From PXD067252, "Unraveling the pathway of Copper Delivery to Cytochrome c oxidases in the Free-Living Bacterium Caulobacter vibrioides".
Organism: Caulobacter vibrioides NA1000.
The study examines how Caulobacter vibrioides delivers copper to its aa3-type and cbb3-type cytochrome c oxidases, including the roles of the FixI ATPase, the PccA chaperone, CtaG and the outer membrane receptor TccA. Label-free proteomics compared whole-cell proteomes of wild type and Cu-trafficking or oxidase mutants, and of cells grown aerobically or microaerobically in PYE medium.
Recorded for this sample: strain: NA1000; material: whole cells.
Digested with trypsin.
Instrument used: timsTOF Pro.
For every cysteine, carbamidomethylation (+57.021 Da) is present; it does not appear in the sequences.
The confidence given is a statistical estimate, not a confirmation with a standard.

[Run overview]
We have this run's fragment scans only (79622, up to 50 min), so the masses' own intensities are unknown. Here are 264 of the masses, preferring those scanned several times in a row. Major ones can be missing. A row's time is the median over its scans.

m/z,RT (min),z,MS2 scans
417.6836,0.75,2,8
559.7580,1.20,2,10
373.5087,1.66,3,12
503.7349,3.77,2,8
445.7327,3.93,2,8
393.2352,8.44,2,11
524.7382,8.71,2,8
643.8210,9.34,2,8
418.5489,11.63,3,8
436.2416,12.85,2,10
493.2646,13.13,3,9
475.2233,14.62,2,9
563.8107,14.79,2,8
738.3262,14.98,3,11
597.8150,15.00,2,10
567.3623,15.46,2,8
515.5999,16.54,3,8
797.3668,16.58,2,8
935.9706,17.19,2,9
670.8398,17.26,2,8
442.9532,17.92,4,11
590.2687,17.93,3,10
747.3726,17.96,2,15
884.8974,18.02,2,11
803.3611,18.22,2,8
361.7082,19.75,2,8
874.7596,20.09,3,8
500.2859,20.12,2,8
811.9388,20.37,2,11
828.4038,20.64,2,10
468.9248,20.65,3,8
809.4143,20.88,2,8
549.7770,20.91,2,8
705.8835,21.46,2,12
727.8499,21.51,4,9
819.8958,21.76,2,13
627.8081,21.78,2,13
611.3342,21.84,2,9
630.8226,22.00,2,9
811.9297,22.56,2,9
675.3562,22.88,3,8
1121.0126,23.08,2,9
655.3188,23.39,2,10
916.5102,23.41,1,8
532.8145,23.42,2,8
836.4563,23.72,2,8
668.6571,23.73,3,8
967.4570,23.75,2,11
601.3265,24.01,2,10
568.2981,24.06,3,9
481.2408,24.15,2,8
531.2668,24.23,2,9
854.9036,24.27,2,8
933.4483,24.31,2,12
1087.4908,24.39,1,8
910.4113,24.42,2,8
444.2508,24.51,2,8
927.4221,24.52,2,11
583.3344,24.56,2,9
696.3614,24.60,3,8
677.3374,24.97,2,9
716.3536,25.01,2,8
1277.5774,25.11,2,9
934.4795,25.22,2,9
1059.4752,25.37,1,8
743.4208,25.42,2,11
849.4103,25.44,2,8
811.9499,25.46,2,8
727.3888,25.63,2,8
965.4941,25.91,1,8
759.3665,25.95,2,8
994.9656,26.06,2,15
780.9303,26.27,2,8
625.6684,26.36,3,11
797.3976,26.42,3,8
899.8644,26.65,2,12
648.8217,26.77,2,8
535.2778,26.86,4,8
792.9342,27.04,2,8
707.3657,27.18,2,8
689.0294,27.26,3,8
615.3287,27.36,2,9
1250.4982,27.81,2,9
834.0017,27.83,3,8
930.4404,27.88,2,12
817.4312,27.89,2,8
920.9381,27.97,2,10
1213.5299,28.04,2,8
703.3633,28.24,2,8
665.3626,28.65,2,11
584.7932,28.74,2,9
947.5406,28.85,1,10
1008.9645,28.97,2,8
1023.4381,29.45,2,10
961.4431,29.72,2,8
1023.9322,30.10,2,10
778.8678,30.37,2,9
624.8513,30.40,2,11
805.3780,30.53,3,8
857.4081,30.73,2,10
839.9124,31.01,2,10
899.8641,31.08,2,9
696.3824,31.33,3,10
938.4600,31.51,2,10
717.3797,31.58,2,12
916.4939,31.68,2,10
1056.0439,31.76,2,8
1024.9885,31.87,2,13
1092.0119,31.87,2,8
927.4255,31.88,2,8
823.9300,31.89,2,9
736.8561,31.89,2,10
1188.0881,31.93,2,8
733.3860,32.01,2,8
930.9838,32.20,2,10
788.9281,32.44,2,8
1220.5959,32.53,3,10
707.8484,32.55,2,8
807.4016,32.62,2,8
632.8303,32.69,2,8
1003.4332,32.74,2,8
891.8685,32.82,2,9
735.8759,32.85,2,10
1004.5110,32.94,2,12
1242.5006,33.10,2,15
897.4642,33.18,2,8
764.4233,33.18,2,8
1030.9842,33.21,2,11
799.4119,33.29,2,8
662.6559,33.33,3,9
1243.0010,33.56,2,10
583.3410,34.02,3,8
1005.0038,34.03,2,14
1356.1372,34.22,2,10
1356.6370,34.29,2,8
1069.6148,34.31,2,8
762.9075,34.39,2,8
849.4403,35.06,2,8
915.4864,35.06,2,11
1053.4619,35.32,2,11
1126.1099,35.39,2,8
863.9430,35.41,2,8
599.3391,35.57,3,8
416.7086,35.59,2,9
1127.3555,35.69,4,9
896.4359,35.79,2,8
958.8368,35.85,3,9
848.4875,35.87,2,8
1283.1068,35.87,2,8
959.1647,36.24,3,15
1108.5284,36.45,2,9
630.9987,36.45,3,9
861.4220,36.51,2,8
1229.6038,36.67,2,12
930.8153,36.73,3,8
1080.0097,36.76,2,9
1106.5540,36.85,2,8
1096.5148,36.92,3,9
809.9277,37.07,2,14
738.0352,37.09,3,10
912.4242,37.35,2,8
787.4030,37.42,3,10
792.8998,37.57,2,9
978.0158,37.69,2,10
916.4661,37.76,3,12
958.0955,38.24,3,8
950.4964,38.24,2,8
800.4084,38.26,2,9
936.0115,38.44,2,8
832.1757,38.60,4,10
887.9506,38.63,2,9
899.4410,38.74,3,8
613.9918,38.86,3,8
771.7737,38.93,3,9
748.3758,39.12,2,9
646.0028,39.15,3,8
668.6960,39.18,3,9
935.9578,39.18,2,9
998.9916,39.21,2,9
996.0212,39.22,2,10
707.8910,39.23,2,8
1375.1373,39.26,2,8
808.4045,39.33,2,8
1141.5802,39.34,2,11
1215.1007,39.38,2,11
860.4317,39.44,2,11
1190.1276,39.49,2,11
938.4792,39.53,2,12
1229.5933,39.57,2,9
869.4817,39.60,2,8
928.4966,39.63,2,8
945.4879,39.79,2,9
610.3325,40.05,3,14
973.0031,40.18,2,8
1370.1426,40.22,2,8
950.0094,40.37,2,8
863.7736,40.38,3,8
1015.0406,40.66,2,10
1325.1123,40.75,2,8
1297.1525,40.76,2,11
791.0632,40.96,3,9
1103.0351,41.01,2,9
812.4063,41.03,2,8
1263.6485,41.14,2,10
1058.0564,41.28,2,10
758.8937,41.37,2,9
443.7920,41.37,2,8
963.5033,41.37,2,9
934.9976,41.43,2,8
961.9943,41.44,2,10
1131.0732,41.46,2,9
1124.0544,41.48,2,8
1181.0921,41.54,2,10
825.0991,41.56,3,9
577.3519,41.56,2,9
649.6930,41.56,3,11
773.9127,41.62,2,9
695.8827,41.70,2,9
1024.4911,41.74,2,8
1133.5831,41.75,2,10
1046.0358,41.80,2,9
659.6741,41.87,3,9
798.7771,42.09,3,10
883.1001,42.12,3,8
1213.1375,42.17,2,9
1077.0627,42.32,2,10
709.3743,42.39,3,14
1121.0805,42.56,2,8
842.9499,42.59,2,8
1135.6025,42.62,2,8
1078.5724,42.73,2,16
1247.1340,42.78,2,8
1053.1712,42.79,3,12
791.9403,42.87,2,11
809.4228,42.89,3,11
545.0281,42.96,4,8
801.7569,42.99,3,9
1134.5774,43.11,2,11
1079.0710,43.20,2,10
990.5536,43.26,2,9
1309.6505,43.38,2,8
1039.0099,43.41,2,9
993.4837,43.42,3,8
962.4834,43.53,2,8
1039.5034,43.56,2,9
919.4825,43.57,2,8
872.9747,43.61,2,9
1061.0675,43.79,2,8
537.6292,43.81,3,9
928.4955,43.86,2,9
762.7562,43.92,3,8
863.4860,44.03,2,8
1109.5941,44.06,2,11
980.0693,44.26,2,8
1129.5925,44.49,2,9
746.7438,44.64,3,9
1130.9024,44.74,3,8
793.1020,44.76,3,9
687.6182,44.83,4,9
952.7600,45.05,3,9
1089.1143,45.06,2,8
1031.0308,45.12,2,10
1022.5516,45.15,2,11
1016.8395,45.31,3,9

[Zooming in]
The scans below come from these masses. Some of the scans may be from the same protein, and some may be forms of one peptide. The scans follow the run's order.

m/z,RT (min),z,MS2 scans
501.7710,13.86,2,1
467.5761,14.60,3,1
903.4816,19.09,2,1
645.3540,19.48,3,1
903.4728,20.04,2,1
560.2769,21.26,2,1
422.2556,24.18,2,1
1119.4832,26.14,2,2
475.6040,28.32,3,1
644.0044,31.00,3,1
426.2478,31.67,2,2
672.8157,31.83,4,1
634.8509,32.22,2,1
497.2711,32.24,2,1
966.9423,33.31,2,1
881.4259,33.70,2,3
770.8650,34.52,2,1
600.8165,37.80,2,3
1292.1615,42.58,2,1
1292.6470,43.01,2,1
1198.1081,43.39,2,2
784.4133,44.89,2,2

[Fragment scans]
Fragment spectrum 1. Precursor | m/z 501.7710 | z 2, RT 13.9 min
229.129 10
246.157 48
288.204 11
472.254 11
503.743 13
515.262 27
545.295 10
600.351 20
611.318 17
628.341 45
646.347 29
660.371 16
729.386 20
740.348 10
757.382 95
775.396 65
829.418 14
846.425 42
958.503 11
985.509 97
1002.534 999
Hits:
1) RGETALEAR - 0.99
Annotated peaks:
229.13  y_2-NH3
246.16  y_2
515.26  b_5
600.35  a_6
611.32  b_6-NH3
628.34  b_6
660.37  y_6
729.39  a_7
740.35  b_7-NH3
757.38  b_7
829.42  y_8-NH3
846.43  y_8
1002.53  precursor

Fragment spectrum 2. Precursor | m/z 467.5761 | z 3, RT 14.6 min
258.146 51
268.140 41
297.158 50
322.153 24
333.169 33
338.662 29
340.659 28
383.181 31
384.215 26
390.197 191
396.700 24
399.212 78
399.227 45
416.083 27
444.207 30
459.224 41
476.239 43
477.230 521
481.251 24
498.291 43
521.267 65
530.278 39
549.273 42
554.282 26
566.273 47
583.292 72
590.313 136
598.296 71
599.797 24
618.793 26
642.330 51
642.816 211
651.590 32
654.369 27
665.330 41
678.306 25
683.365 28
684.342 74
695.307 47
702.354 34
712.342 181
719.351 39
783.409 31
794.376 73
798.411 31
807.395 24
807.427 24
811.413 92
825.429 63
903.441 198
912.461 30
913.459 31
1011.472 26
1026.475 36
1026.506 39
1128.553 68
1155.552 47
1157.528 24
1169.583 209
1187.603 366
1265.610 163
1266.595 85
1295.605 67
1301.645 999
Hits:
1) VNQRPSELSGGEK - 0.99
Annotated peaks:
258.15  y_2-H2O
333.17  b_6-NH3(2+)
390.20  y_4
399.21  int. NQR
459.22  y_5-H2O
477.23  y_5
481.25  b_4-NH3
521.27  y_10-H2O(2+)
530.28  y_10(2+)
554.28  b_11-H2O(2+)
590.31  y_6
642.82  y_12-NH3(2+)
665.33  b_6-NH3
719.35  y_7
783.41  a_7
794.38  b_7-NH3
811.41  b_7
903.44  y_9
1169.58  y_11-H2O
1187.60  y_11
1301.65  y_12

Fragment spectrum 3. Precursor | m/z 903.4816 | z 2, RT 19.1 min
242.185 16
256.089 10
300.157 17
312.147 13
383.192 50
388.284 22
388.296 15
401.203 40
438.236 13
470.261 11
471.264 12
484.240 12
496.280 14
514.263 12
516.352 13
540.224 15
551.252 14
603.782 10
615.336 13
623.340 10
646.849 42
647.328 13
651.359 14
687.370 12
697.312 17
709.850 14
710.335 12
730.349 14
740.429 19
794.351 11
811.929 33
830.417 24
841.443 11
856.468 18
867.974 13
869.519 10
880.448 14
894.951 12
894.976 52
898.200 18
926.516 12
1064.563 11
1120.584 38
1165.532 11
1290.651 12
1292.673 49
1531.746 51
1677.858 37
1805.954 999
Hits:
1) AIDTITAGHADSHQLKK - 0.99
Annotated peaks:
300.16  b_3
383.19  b_4-H2O
388.30  y_3
401.20  b_4
496.28  b_5-H2O
516.35  y_4
615.34  b_6
646.85  y_12(2+)
709.85  b_14(2+)
740.43  y_6
830.42  b_16(2+)
867.97  y_16(2+)
880.45  b_9
894.98  precursor-NH3(2+)
926.52  y_8
1120.58  y_10
1292.67  y_12
1531.75  b_15
1805.95  precursor

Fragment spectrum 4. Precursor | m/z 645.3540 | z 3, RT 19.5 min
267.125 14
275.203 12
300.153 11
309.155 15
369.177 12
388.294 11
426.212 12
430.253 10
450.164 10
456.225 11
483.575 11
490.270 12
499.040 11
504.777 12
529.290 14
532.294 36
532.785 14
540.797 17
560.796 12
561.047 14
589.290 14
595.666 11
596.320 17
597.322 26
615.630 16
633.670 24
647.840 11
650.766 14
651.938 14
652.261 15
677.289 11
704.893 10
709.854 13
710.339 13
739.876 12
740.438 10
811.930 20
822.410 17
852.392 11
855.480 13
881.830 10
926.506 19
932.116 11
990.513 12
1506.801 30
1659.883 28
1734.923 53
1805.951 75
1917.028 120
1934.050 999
Against scan 3, the neutral mass is about 128.09 Da heavier. The peaks in common include scan 3's y_3, y_6 and y_8. Shifted by that mass: that scan's b_4 to 529.29 (b_5 here).
Hits:
1) KAIDTITAGHADSHQLKK - 0.99
Annotated peaks:
275.20  y_2
388.29  y_3
504.78  b_10(2+)
529.29  b_5
532.29  y_9(2+)
560.80  y_10(2+)
589.29  b_12-NH3(2+)
596.32  y_11(2+)
709.85  b_14(2+)
740.44  y_6
855.48  y_7
926.51  y_8
1506.80  y_14
1734.92  y_16
1805.95  y_17
1934.05  precursor

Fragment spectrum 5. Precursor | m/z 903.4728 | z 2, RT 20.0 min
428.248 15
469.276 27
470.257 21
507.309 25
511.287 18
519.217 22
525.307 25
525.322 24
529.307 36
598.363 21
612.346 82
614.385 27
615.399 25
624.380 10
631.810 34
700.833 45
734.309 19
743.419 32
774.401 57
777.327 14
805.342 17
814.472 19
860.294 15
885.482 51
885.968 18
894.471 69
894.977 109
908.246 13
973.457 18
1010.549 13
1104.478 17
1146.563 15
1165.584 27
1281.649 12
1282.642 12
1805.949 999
Hits:
1) KAIDTITAGHADSHQLK - 0.90
Annotated peaks:
428.25  b_4
511.29  b_5-H2O
525.31  y_4
529.31  b_5
612.35  y_5
624.38  b_6-H2O
743.42  b_7
814.47  b_8
894.47  precursor-H2O(2+)
894.98  precursor-NH3(2+)
1146.56  y_11-H2O
1281.65  b_13
1282.64  b_13 iso1
1805.95  precursor

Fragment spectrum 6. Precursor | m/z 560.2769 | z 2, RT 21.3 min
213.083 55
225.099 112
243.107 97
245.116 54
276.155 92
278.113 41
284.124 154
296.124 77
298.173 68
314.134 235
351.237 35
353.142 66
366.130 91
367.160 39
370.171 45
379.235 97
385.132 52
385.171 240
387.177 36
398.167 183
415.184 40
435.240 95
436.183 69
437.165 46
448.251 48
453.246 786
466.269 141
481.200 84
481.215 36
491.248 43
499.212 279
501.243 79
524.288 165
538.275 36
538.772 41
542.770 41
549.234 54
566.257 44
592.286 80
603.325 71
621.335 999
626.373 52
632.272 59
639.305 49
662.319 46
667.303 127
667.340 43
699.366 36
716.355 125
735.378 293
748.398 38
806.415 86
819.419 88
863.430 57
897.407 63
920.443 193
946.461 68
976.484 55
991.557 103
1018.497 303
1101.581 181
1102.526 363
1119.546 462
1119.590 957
Hits:
1) TPDANPAPLSH - 0.99
Annotated peaks:
225.10  y_2-H2O
243.11  y_2
284.12  int. PDA
296.12  b_3-H2O
314.13  b_3
367.16  b_4-H2O
379.24  int. PAPL
385.17  b_4
398.17  int. PDAN
435.24  y_4-H2O
453.25  y_4
466.27  int. PAPLS
481.20  b_5-H2O
499.21  b_5
501.24  y_10-NH3(2+)
524.29  y_5
566.26  int. PDANPA
603.33  y_6-H2O
621.34  y_6
639.31  a_7
667.30  b_7
735.38  y_7
806.42  y_8
946.46  b_10-H2O
1018.50  y_10
1119.55  precursor

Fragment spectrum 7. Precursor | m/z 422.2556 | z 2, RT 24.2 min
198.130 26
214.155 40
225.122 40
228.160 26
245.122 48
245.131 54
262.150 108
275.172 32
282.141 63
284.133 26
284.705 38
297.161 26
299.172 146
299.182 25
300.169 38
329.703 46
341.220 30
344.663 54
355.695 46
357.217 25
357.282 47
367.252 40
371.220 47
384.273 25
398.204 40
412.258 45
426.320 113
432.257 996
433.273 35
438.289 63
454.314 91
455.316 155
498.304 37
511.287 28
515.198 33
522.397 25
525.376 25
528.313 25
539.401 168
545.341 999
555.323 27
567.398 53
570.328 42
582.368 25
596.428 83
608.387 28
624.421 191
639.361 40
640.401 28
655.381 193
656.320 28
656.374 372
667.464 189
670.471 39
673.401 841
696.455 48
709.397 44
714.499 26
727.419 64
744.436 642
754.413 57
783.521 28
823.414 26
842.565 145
Hits:
1) VAQLGLSR - 0.99
Annotated peaks:
245.12  y_2-NH3
262.15  y_2
282.14  b_3-NH3
299.17  b_3
412.26  b_4
432.26  y_4
528.31  y_5-NH3
545.34  y_5
582.37  b_6
655.38  y_6-H2O
656.37  y_6-NH3
673.40  y_6
727.42  y_7-NH3
744.44  y_7
Probably mixed in: RLLAIGAK (2+, m/z 421.28): y_3 275.17, b_4 454.31, b_5 567.40, b_6 624.42

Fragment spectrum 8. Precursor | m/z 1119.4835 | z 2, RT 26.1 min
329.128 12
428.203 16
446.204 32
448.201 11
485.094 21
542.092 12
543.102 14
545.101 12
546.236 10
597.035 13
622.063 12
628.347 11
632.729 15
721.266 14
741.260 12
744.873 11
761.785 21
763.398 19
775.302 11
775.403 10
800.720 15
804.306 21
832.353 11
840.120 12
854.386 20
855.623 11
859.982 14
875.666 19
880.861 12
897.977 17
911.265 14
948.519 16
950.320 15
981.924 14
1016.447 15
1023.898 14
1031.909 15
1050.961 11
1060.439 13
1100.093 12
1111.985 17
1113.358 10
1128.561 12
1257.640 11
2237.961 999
Hits:
1) GGMTVCDTCGAQSERPGPVAST - 0.60
Annotated peaks:
329.13  b_4-H2O
428.20  b_5-H2O
446.20  b_5
721.27  b_7
804.31  b_8-H2O
1016.45  b_20(2+)
1050.96  b_21-H2O(2+)
1128.56  y_11
2237.96  precursor

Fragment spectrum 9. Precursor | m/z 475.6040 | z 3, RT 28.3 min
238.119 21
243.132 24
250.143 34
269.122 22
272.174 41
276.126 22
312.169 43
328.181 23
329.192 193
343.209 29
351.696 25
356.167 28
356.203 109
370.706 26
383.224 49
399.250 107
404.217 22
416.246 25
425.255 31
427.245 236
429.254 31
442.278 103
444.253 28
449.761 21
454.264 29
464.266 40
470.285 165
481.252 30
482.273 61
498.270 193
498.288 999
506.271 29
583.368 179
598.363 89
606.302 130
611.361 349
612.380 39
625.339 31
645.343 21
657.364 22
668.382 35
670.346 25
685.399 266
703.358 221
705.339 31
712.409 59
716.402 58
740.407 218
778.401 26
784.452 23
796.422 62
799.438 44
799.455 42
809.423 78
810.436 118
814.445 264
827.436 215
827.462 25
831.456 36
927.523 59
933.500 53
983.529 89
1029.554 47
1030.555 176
Hits:
1) RAQAALESVGLGPR - 0.99
Annotated peaks:
243.13  int. LE
272.17  y_2
312.17  y_3-NH3
329.19  y_3
343.21  y_7(2+)
356.20  b_3
370.71  b_7(2+)
425.26  y_4-NH3
427.25  b_4
442.28  y_4
464.27  y_9(2+)
470.29  a_5
481.25  b_5-NH3
482.27  y_5-NH3
498.27  b_5
583.37  a_6
598.36  y_6
611.36  b_6
668.38  y_7-NH3
685.40  y_7
712.41  a_7
740.41  b_7
796.42  y_8-H2O
799.44  a_8
809.42  b_8-H2O
814.45  y_8
827.44  b_8
927.52  y_9
983.53  b_10
Probably mixed in: IAIVPTKPMATQR (3+, m/z 475.94): y_5 606.30, y_6 703.36, y_7 831.46, y_9 1029.55

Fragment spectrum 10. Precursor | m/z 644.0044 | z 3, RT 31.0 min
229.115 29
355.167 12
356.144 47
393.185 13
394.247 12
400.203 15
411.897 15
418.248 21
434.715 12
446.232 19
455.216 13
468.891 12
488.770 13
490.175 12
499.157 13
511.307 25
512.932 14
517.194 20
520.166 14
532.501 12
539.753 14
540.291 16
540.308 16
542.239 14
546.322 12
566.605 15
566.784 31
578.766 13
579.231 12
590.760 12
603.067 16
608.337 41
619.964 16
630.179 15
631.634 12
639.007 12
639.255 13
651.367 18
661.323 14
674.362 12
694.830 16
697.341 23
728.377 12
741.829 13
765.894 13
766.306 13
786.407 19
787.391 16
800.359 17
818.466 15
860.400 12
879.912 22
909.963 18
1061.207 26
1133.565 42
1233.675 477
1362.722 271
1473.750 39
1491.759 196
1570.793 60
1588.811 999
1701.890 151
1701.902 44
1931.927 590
Hits:
1) LDLPEEPTAEAPRPAPAR - 0.90
Annotated peaks:
229.12  b_2
356.14  int. PEE
418.25  y_8(2+)
455.22  int. DLPE
511.31  y_5
608.34  y_12-H2O(2+)
697.34  b_6
786.41  y_15-NH3(2+)
818.47  y_8-NH3
1233.68  y_12
1362.72  y_13
1473.75  y_14-H2O
1491.76  y_14
1570.79  b_15-NH3
1588.81  y_15
1701.89  y_16

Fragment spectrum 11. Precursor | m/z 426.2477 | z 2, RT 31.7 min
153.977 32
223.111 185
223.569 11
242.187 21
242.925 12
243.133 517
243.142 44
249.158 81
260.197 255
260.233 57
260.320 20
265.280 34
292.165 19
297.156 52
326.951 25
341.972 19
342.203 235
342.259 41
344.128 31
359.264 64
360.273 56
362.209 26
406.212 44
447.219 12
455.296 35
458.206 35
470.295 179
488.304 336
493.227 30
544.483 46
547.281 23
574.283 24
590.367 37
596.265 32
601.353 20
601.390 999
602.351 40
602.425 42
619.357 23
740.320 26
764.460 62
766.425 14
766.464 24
Hits:
1) SYIEVLK - 0.99
Annotated peaks:
223.11  a_2
242.19  y_2-H2O
243.13  int. IE
260.20  y_2
342.20  int. IEV
359.26  y_3
470.30  y_4-H2O
488.30  y_4
493.23  b_4
574.28  b_5-H2O
601.39  y_5
764.46  y_6

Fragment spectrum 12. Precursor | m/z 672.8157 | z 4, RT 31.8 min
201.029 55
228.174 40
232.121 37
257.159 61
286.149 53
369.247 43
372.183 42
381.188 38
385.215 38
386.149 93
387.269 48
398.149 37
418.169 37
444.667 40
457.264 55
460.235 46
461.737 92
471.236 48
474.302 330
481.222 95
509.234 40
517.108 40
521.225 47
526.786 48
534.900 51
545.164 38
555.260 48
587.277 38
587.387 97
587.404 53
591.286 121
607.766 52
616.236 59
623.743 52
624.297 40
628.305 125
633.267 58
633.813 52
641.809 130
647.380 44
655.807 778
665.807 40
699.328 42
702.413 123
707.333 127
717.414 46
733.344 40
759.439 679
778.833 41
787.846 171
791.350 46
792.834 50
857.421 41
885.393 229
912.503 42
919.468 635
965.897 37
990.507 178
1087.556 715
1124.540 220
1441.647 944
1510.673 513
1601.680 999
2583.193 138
Hits:
1) RVEGADRPGADGEMCPACGDLSLVR - 0.99
Annotated peaks:
257.16  y_2-NH3
385.22  b_3
386.15  int. PACG
387.27  y_3
460.24  y_8(2+)
474.30  y_4
481.22  b_14(3+)
587.39  y_5
591.29  b_12(2+)
624.30  y_11(2+)
628.31  b_6
655.81  b_13(2+)
702.41  y_6
759.44  y_7
792.83  b_15-NH3(2+)
885.39  b_17(2+)
919.47  y_8
990.51  y_9
1087.56  y_10
1124.54  b_11
1441.65  b_14
1601.68  b_15

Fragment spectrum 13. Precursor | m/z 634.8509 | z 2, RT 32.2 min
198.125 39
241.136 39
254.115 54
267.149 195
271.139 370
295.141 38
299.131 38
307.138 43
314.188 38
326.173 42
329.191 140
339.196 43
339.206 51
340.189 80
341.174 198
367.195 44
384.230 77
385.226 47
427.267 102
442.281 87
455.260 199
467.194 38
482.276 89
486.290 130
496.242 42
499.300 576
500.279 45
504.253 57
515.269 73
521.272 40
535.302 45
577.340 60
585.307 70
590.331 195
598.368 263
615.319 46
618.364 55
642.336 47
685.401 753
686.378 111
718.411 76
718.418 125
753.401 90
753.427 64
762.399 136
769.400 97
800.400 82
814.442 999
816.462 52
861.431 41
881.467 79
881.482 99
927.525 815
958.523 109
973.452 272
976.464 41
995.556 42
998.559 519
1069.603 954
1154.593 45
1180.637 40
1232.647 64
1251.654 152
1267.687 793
Relative to scan 9, this peptide measures about 156.10 Da lighter. Recurring here: scan 9's y_3, y_4, y_6, y_7, y_8 and y_9. Shifted by that mass: scan 9's b_4 to 271.14 (b_3 here), b_6 to 455.26 (b_5 here).
Hits:
1) AQAALESVGLGPR - 0.99
Annotated peaks:
254.12  b_3-NH3
271.14  b_3
329.19  y_3
427.27  a_5
442.28  y_4
455.26  b_5
482.28  y_5-NH3
499.30  y_5
535.30  y_11(2+)
590.33  y_12-H2O(2+)
598.37  y_6
685.40  y_7
814.44  y_8
927.53  y_9
998.56  y_10
1069.60  y_11
1180.64  y_12-NH3

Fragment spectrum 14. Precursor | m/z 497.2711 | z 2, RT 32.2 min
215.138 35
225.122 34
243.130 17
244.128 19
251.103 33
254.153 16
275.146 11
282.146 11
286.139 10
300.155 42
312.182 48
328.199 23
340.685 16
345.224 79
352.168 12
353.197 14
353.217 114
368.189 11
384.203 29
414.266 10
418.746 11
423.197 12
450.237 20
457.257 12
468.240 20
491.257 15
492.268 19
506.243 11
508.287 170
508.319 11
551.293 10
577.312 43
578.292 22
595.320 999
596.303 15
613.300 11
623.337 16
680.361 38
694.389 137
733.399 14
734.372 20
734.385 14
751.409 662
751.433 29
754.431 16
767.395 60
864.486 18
Hits:
1) ELGVSYLGR - 0.99
Annotated peaks:
215.14  a_2
225.12  b_2-H2O
243.13  b_2
244.13  int. GVS
251.10  int. SY
282.15  b_3-H2O
300.16  b_3
328.20  y_3-NH3
345.22  y_3
468.24  b_5-H2O
491.26  y_4-NH3
508.29  y_4
577.31  y_5-H2O
578.29  y_5-NH3
595.32  y_5
694.39  y_6
733.40  y_7-H2O
734.39  y_7-NH3
751.41  y_7
864.49  y_8

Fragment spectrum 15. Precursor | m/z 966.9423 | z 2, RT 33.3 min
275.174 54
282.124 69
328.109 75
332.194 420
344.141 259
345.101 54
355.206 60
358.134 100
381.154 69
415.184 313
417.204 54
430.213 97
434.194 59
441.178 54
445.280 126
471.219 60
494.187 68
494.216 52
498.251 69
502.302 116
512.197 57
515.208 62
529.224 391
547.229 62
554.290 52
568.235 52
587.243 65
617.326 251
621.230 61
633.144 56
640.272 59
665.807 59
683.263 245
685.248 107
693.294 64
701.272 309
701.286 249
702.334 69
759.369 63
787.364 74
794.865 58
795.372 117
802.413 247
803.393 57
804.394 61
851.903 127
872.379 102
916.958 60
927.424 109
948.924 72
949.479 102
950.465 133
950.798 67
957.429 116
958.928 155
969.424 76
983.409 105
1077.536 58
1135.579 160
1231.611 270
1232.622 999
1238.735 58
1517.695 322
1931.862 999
Hits:
1) DDLANGDPGQFNADGLGAGK picked at isotope +1 - 0.90
Annotated peaks:
275.17  y_3
332.19  y_4
344.14  b_3
415.18  b_4
430.21  int. PGQF
445.28  y_5
502.30  y_6
512.20  b_5-NH3
529.22  b_5
568.24  b_6-H2O
617.33  y_7
683.26  b_7-H2O
701.27  b_7
702.33  y_15(2+)
794.87  y_17(2+)
795.37  y_17(2+) iso1
802.41  y_9
949.48  y_10
957.43  precursor-H2O(2+)
983.41  b_10
1077.54  y_11
1231.61  y_13
1232.62  y_13 iso1
1517.70  y_16

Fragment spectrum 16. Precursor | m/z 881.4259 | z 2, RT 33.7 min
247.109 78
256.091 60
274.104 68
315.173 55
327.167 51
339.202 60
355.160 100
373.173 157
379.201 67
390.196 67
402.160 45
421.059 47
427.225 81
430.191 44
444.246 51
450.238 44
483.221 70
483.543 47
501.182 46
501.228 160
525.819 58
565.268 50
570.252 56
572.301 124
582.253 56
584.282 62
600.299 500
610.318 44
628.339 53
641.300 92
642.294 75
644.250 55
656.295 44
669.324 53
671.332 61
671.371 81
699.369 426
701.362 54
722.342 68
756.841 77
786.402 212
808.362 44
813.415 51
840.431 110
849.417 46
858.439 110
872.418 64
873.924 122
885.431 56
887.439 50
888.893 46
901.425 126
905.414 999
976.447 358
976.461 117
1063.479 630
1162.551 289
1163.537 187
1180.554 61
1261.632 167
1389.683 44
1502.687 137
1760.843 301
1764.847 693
Hits:
1) ADSVQVVSAPSSWSDAR - 0.99
Annotated peaks:
256.09  b_3-H2O
274.10  b_3
355.16  b_4-H2O
373.17  b_4
483.22  b_5-H2O
501.23  b_5
572.30  a_6
600.30  b_6
671.37  a_7
699.37  b_7
786.40  b_8
808.36  y_7
872.42  precursor-H2O(2+)
905.41  y_8
976.45  y_9
1063.48  y_10
1162.55  y_11
1261.63  y_12
1389.68  y_13

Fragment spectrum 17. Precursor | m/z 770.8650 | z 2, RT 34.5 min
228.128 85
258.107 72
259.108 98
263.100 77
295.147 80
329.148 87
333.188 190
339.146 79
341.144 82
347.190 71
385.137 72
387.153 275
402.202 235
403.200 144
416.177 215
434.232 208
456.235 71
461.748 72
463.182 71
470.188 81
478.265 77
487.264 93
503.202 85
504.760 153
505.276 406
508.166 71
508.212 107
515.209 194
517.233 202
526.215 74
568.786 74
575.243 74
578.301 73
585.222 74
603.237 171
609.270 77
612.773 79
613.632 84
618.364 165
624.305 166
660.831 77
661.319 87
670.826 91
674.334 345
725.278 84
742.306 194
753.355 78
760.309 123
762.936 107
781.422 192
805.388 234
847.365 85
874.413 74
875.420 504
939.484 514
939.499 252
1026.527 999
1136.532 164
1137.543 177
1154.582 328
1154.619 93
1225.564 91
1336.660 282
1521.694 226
Hits:
1) DAAEQSGTYLATWK - 0.99
Annotated peaks:
258.11  b_3
333.19  y_2
387.15  b_4
416.18  int. AEQS
434.23  y_3
487.26  y_4-H2O
504.76  y_9-H2O(2+)
505.28  y_4
515.21  b_5
568.79  y_10-H2O(2+)
585.22  b_6-NH3
618.36  y_5
742.31  b_8-H2O
760.31  b_8
781.42  y_6
939.50  y_8
1026.53  y_9
1137.54  y_10-NH3
1154.58  y_10
1336.66  y_12-H2O

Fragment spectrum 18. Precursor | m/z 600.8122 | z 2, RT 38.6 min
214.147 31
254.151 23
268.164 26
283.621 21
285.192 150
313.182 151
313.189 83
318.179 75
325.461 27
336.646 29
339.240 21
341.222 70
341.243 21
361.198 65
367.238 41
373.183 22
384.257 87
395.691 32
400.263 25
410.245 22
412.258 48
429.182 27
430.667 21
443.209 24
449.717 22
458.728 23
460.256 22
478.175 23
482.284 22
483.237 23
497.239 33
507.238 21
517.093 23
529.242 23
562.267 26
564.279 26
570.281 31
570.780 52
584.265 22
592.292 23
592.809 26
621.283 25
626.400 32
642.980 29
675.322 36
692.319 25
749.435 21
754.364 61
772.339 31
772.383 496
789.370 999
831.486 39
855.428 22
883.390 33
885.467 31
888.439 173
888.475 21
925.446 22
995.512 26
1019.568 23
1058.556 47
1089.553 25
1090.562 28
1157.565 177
Hits:
1) AAGLVPAMEWR - 0.99
Annotated peaks:
268.16  int. VPA
285.19  a_4
313.19  b_4
361.20  y_2
412.26  b_5
429.18  int. PAME
592.29  precursor-NH3(2+)
621.28  y_4
692.32  y_5
772.34  y_6-NH3
789.37  y_6
888.44  y_7
1058.56  y_9

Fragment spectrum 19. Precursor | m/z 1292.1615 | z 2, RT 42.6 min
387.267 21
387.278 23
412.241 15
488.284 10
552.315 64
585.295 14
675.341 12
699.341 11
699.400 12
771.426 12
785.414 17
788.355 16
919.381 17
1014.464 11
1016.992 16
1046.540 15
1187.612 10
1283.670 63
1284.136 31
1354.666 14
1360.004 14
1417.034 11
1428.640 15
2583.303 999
Hits:
1) NPNLIFADEPTSALDGENGQIVIR - 0.60
Annotated peaks:
387.27  y_3
552.32  b_5
785.41  y_15(2+)
2583.30  precursor

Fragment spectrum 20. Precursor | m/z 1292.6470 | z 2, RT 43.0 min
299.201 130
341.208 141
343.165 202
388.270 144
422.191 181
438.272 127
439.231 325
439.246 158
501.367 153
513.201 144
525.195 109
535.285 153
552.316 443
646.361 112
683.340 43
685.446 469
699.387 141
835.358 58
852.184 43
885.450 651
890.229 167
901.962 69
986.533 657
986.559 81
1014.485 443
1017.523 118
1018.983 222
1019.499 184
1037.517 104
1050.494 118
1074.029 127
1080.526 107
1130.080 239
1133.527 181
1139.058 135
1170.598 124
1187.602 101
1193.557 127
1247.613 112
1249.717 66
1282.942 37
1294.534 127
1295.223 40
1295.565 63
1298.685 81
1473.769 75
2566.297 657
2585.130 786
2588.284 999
Hits:
1) NPNLIFADEPTSALDGEN(+0.98)GQIVIR - 0.85
Annotated peaks:
438.27  int. PNLI
439.23  b_4
535.29  b_5-NH3
552.32  b_5
685.45  y_6
699.39  b_6
885.45  b_8
986.53  y_9
1014.49  b_9
1130.08  y_21(2+)
1473.77  y_14

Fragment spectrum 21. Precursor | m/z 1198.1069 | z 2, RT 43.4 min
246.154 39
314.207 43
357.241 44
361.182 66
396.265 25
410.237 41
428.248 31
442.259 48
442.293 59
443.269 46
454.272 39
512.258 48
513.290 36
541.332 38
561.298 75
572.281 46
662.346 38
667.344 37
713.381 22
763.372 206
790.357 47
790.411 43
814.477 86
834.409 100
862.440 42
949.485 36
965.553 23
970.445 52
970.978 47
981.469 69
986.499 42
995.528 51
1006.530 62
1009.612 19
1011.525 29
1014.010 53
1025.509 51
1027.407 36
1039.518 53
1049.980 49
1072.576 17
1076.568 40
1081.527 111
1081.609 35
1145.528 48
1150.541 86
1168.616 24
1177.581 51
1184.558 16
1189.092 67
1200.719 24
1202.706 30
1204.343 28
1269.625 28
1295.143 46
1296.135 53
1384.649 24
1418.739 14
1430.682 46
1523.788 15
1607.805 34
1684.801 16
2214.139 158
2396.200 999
Hits:
1) LSLAGVGDCLLSQGYAQTSIEGR - 0.90
Annotated peaks:
314.21  b_3
361.18  y_3
541.33  b_6
561.30  y_5
662.35  y_6
713.38  b_8
790.41  y_7
986.50  b_10
1081.53  y_10
1189.09  precursor-H2O(2+)

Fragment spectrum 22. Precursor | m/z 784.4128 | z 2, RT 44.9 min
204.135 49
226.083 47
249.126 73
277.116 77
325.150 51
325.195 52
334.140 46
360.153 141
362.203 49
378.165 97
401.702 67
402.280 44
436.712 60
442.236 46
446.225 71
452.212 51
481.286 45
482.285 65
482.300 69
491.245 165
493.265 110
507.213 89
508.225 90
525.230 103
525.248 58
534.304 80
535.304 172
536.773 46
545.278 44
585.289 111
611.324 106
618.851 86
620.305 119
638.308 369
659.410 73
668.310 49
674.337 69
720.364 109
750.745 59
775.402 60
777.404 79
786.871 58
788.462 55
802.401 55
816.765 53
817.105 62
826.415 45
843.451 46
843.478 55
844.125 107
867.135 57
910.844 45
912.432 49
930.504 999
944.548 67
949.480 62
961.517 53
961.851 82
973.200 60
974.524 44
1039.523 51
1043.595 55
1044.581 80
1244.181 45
Hits:
1) FETFLPIADYPVR - 0.99
Annotated peaks:
249.13  a_2
277.12  b_2
360.15  b_3-H2O
378.17  b_3
491.25  int. ETFL
525.23  b_4
534.30  y_4
620.31  b_5-H2O
638.31  b_5
720.36  y_6
775.40  precursor-H2O(2+)
930.50  y_8
1043.60  y_9

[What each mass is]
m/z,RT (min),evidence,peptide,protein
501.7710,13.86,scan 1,RGETALEAR,ABC transporter ATP-binding protein (A0A0H3C9Q6)
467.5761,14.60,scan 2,VNQRPSELSGGEK,ABC transporter ATP-binding protein (A0A0H3C9Q6)
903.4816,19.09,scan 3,AIDTITAGHADSHQLKK,Amino acid transporter (A0A0H3C3Q5)
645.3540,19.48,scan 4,KAIDTITAGHADSHQLKK,Amino acid transporter (A0A0H3C3Q5)
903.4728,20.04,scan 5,KAIDTITAGHADSHQLK,Amino acid transporter (A0A0H3C3Q5)
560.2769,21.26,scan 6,TPDANPAPLSH,ABC transporter ATP-binding protein (A0A0H3C9Q6)
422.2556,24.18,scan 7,VAQLGLSR,Vitamin B12-dependent ribonucleotide reductase (A0A0H3C970)
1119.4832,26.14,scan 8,GGMTVCDTCGAQSERPGPVAST (uncertain),"Vitamin B12-dependent ribonucleotide reductase (A0A0H3C970), if the peptide is right"
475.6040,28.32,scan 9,RAQAALESVGLGPR,ABC transporter ATP-binding protein (A0A0H3C9Q6)
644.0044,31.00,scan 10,LDLPEEPTAEAPRPAPAR,Vitamin B12-dependent ribonucleotide reductase (A0A0H3C970)
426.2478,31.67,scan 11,SYIEVLK,ABC transporter ATP-binding protein (A0A0H3C9Q6)
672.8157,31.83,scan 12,RVEGADRPGADGEMCPACGDLSLVR,Vitamin B12-dependent ribonucleotide reductase (A0A0H3C970)
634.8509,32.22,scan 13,AQAALESVGLGPR,ABC transporter ATP-binding protein (A0A0H3C9Q6)
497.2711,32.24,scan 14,ELGVSYLGR,Vitamin B12-dependent ribonucleotide reductase (A0A0H3C970)
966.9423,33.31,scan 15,DDLANGDPGQFNADGLGAGK picked at isotope +1,Vitamin B12-dependent ribonucleotide reductase (A0A0H3C970)
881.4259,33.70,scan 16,ADSVQVVSAPSSWSDAR,Vitamin B12-dependent ribonucleotide reductase (A0A0H3C970)
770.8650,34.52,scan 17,DAAEQSGTYLATWK,DUF4440 domain-containing protein (A0A0H3C5P9)
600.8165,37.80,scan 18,AAGLVPAMEWR,Vitamin B12-dependent ribonucleotide reductase (A0A0H3C970)
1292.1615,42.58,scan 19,NPNLIFADEPTSALDGENGQIVIR (uncertain),"ABC transporter ATP-binding protein (A0A0H3C9Q6), if the peptide is right"
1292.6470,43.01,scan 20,NPNLIFADEPTSALDGEN(+0.98)GQIVIR,ABC transporter ATP-binding protein (A0A0H3C9Q6)
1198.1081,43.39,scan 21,LSLAGVGDCLLSQGYAQTSIEGR,Vitamin B12-dependent ribonucleotide reductase (A0A0H3C970)
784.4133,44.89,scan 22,FETFLPIADYPVR,DUF2891 domain-containing protein (A0A0H3C6W9)

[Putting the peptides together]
- Scans 1, 2, 6, 9, 11, 13 and 20: 7 peptides of ABC transporter ATP-binding protein (CCNA_02173, A0A0H3C9Q6). These scans cover residues 9-17, 28-34, 134-160, 172-195 and 239-249 of its 249 residues. Scan 19 may belong here too.
- Scans 3, 4 and 5: 3 peptides of Amino acid transporter (CCNA_00435, A0A0H3C3Q5). These scans cover residues 15-32 of its 483 residues.
- Scans 7, 10, 12, 14, 15, 16, 18 and 21: 8 peptides of Vitamin B12-dependent ribonucleotide reductase (CCNA_01966, A0A0H3C970). These scans cover residues 7-17, 22-38, 66-73, 303-325, 648-665, 789-817 and 860-884 of its 907 residues. Scan 8 may belong here too.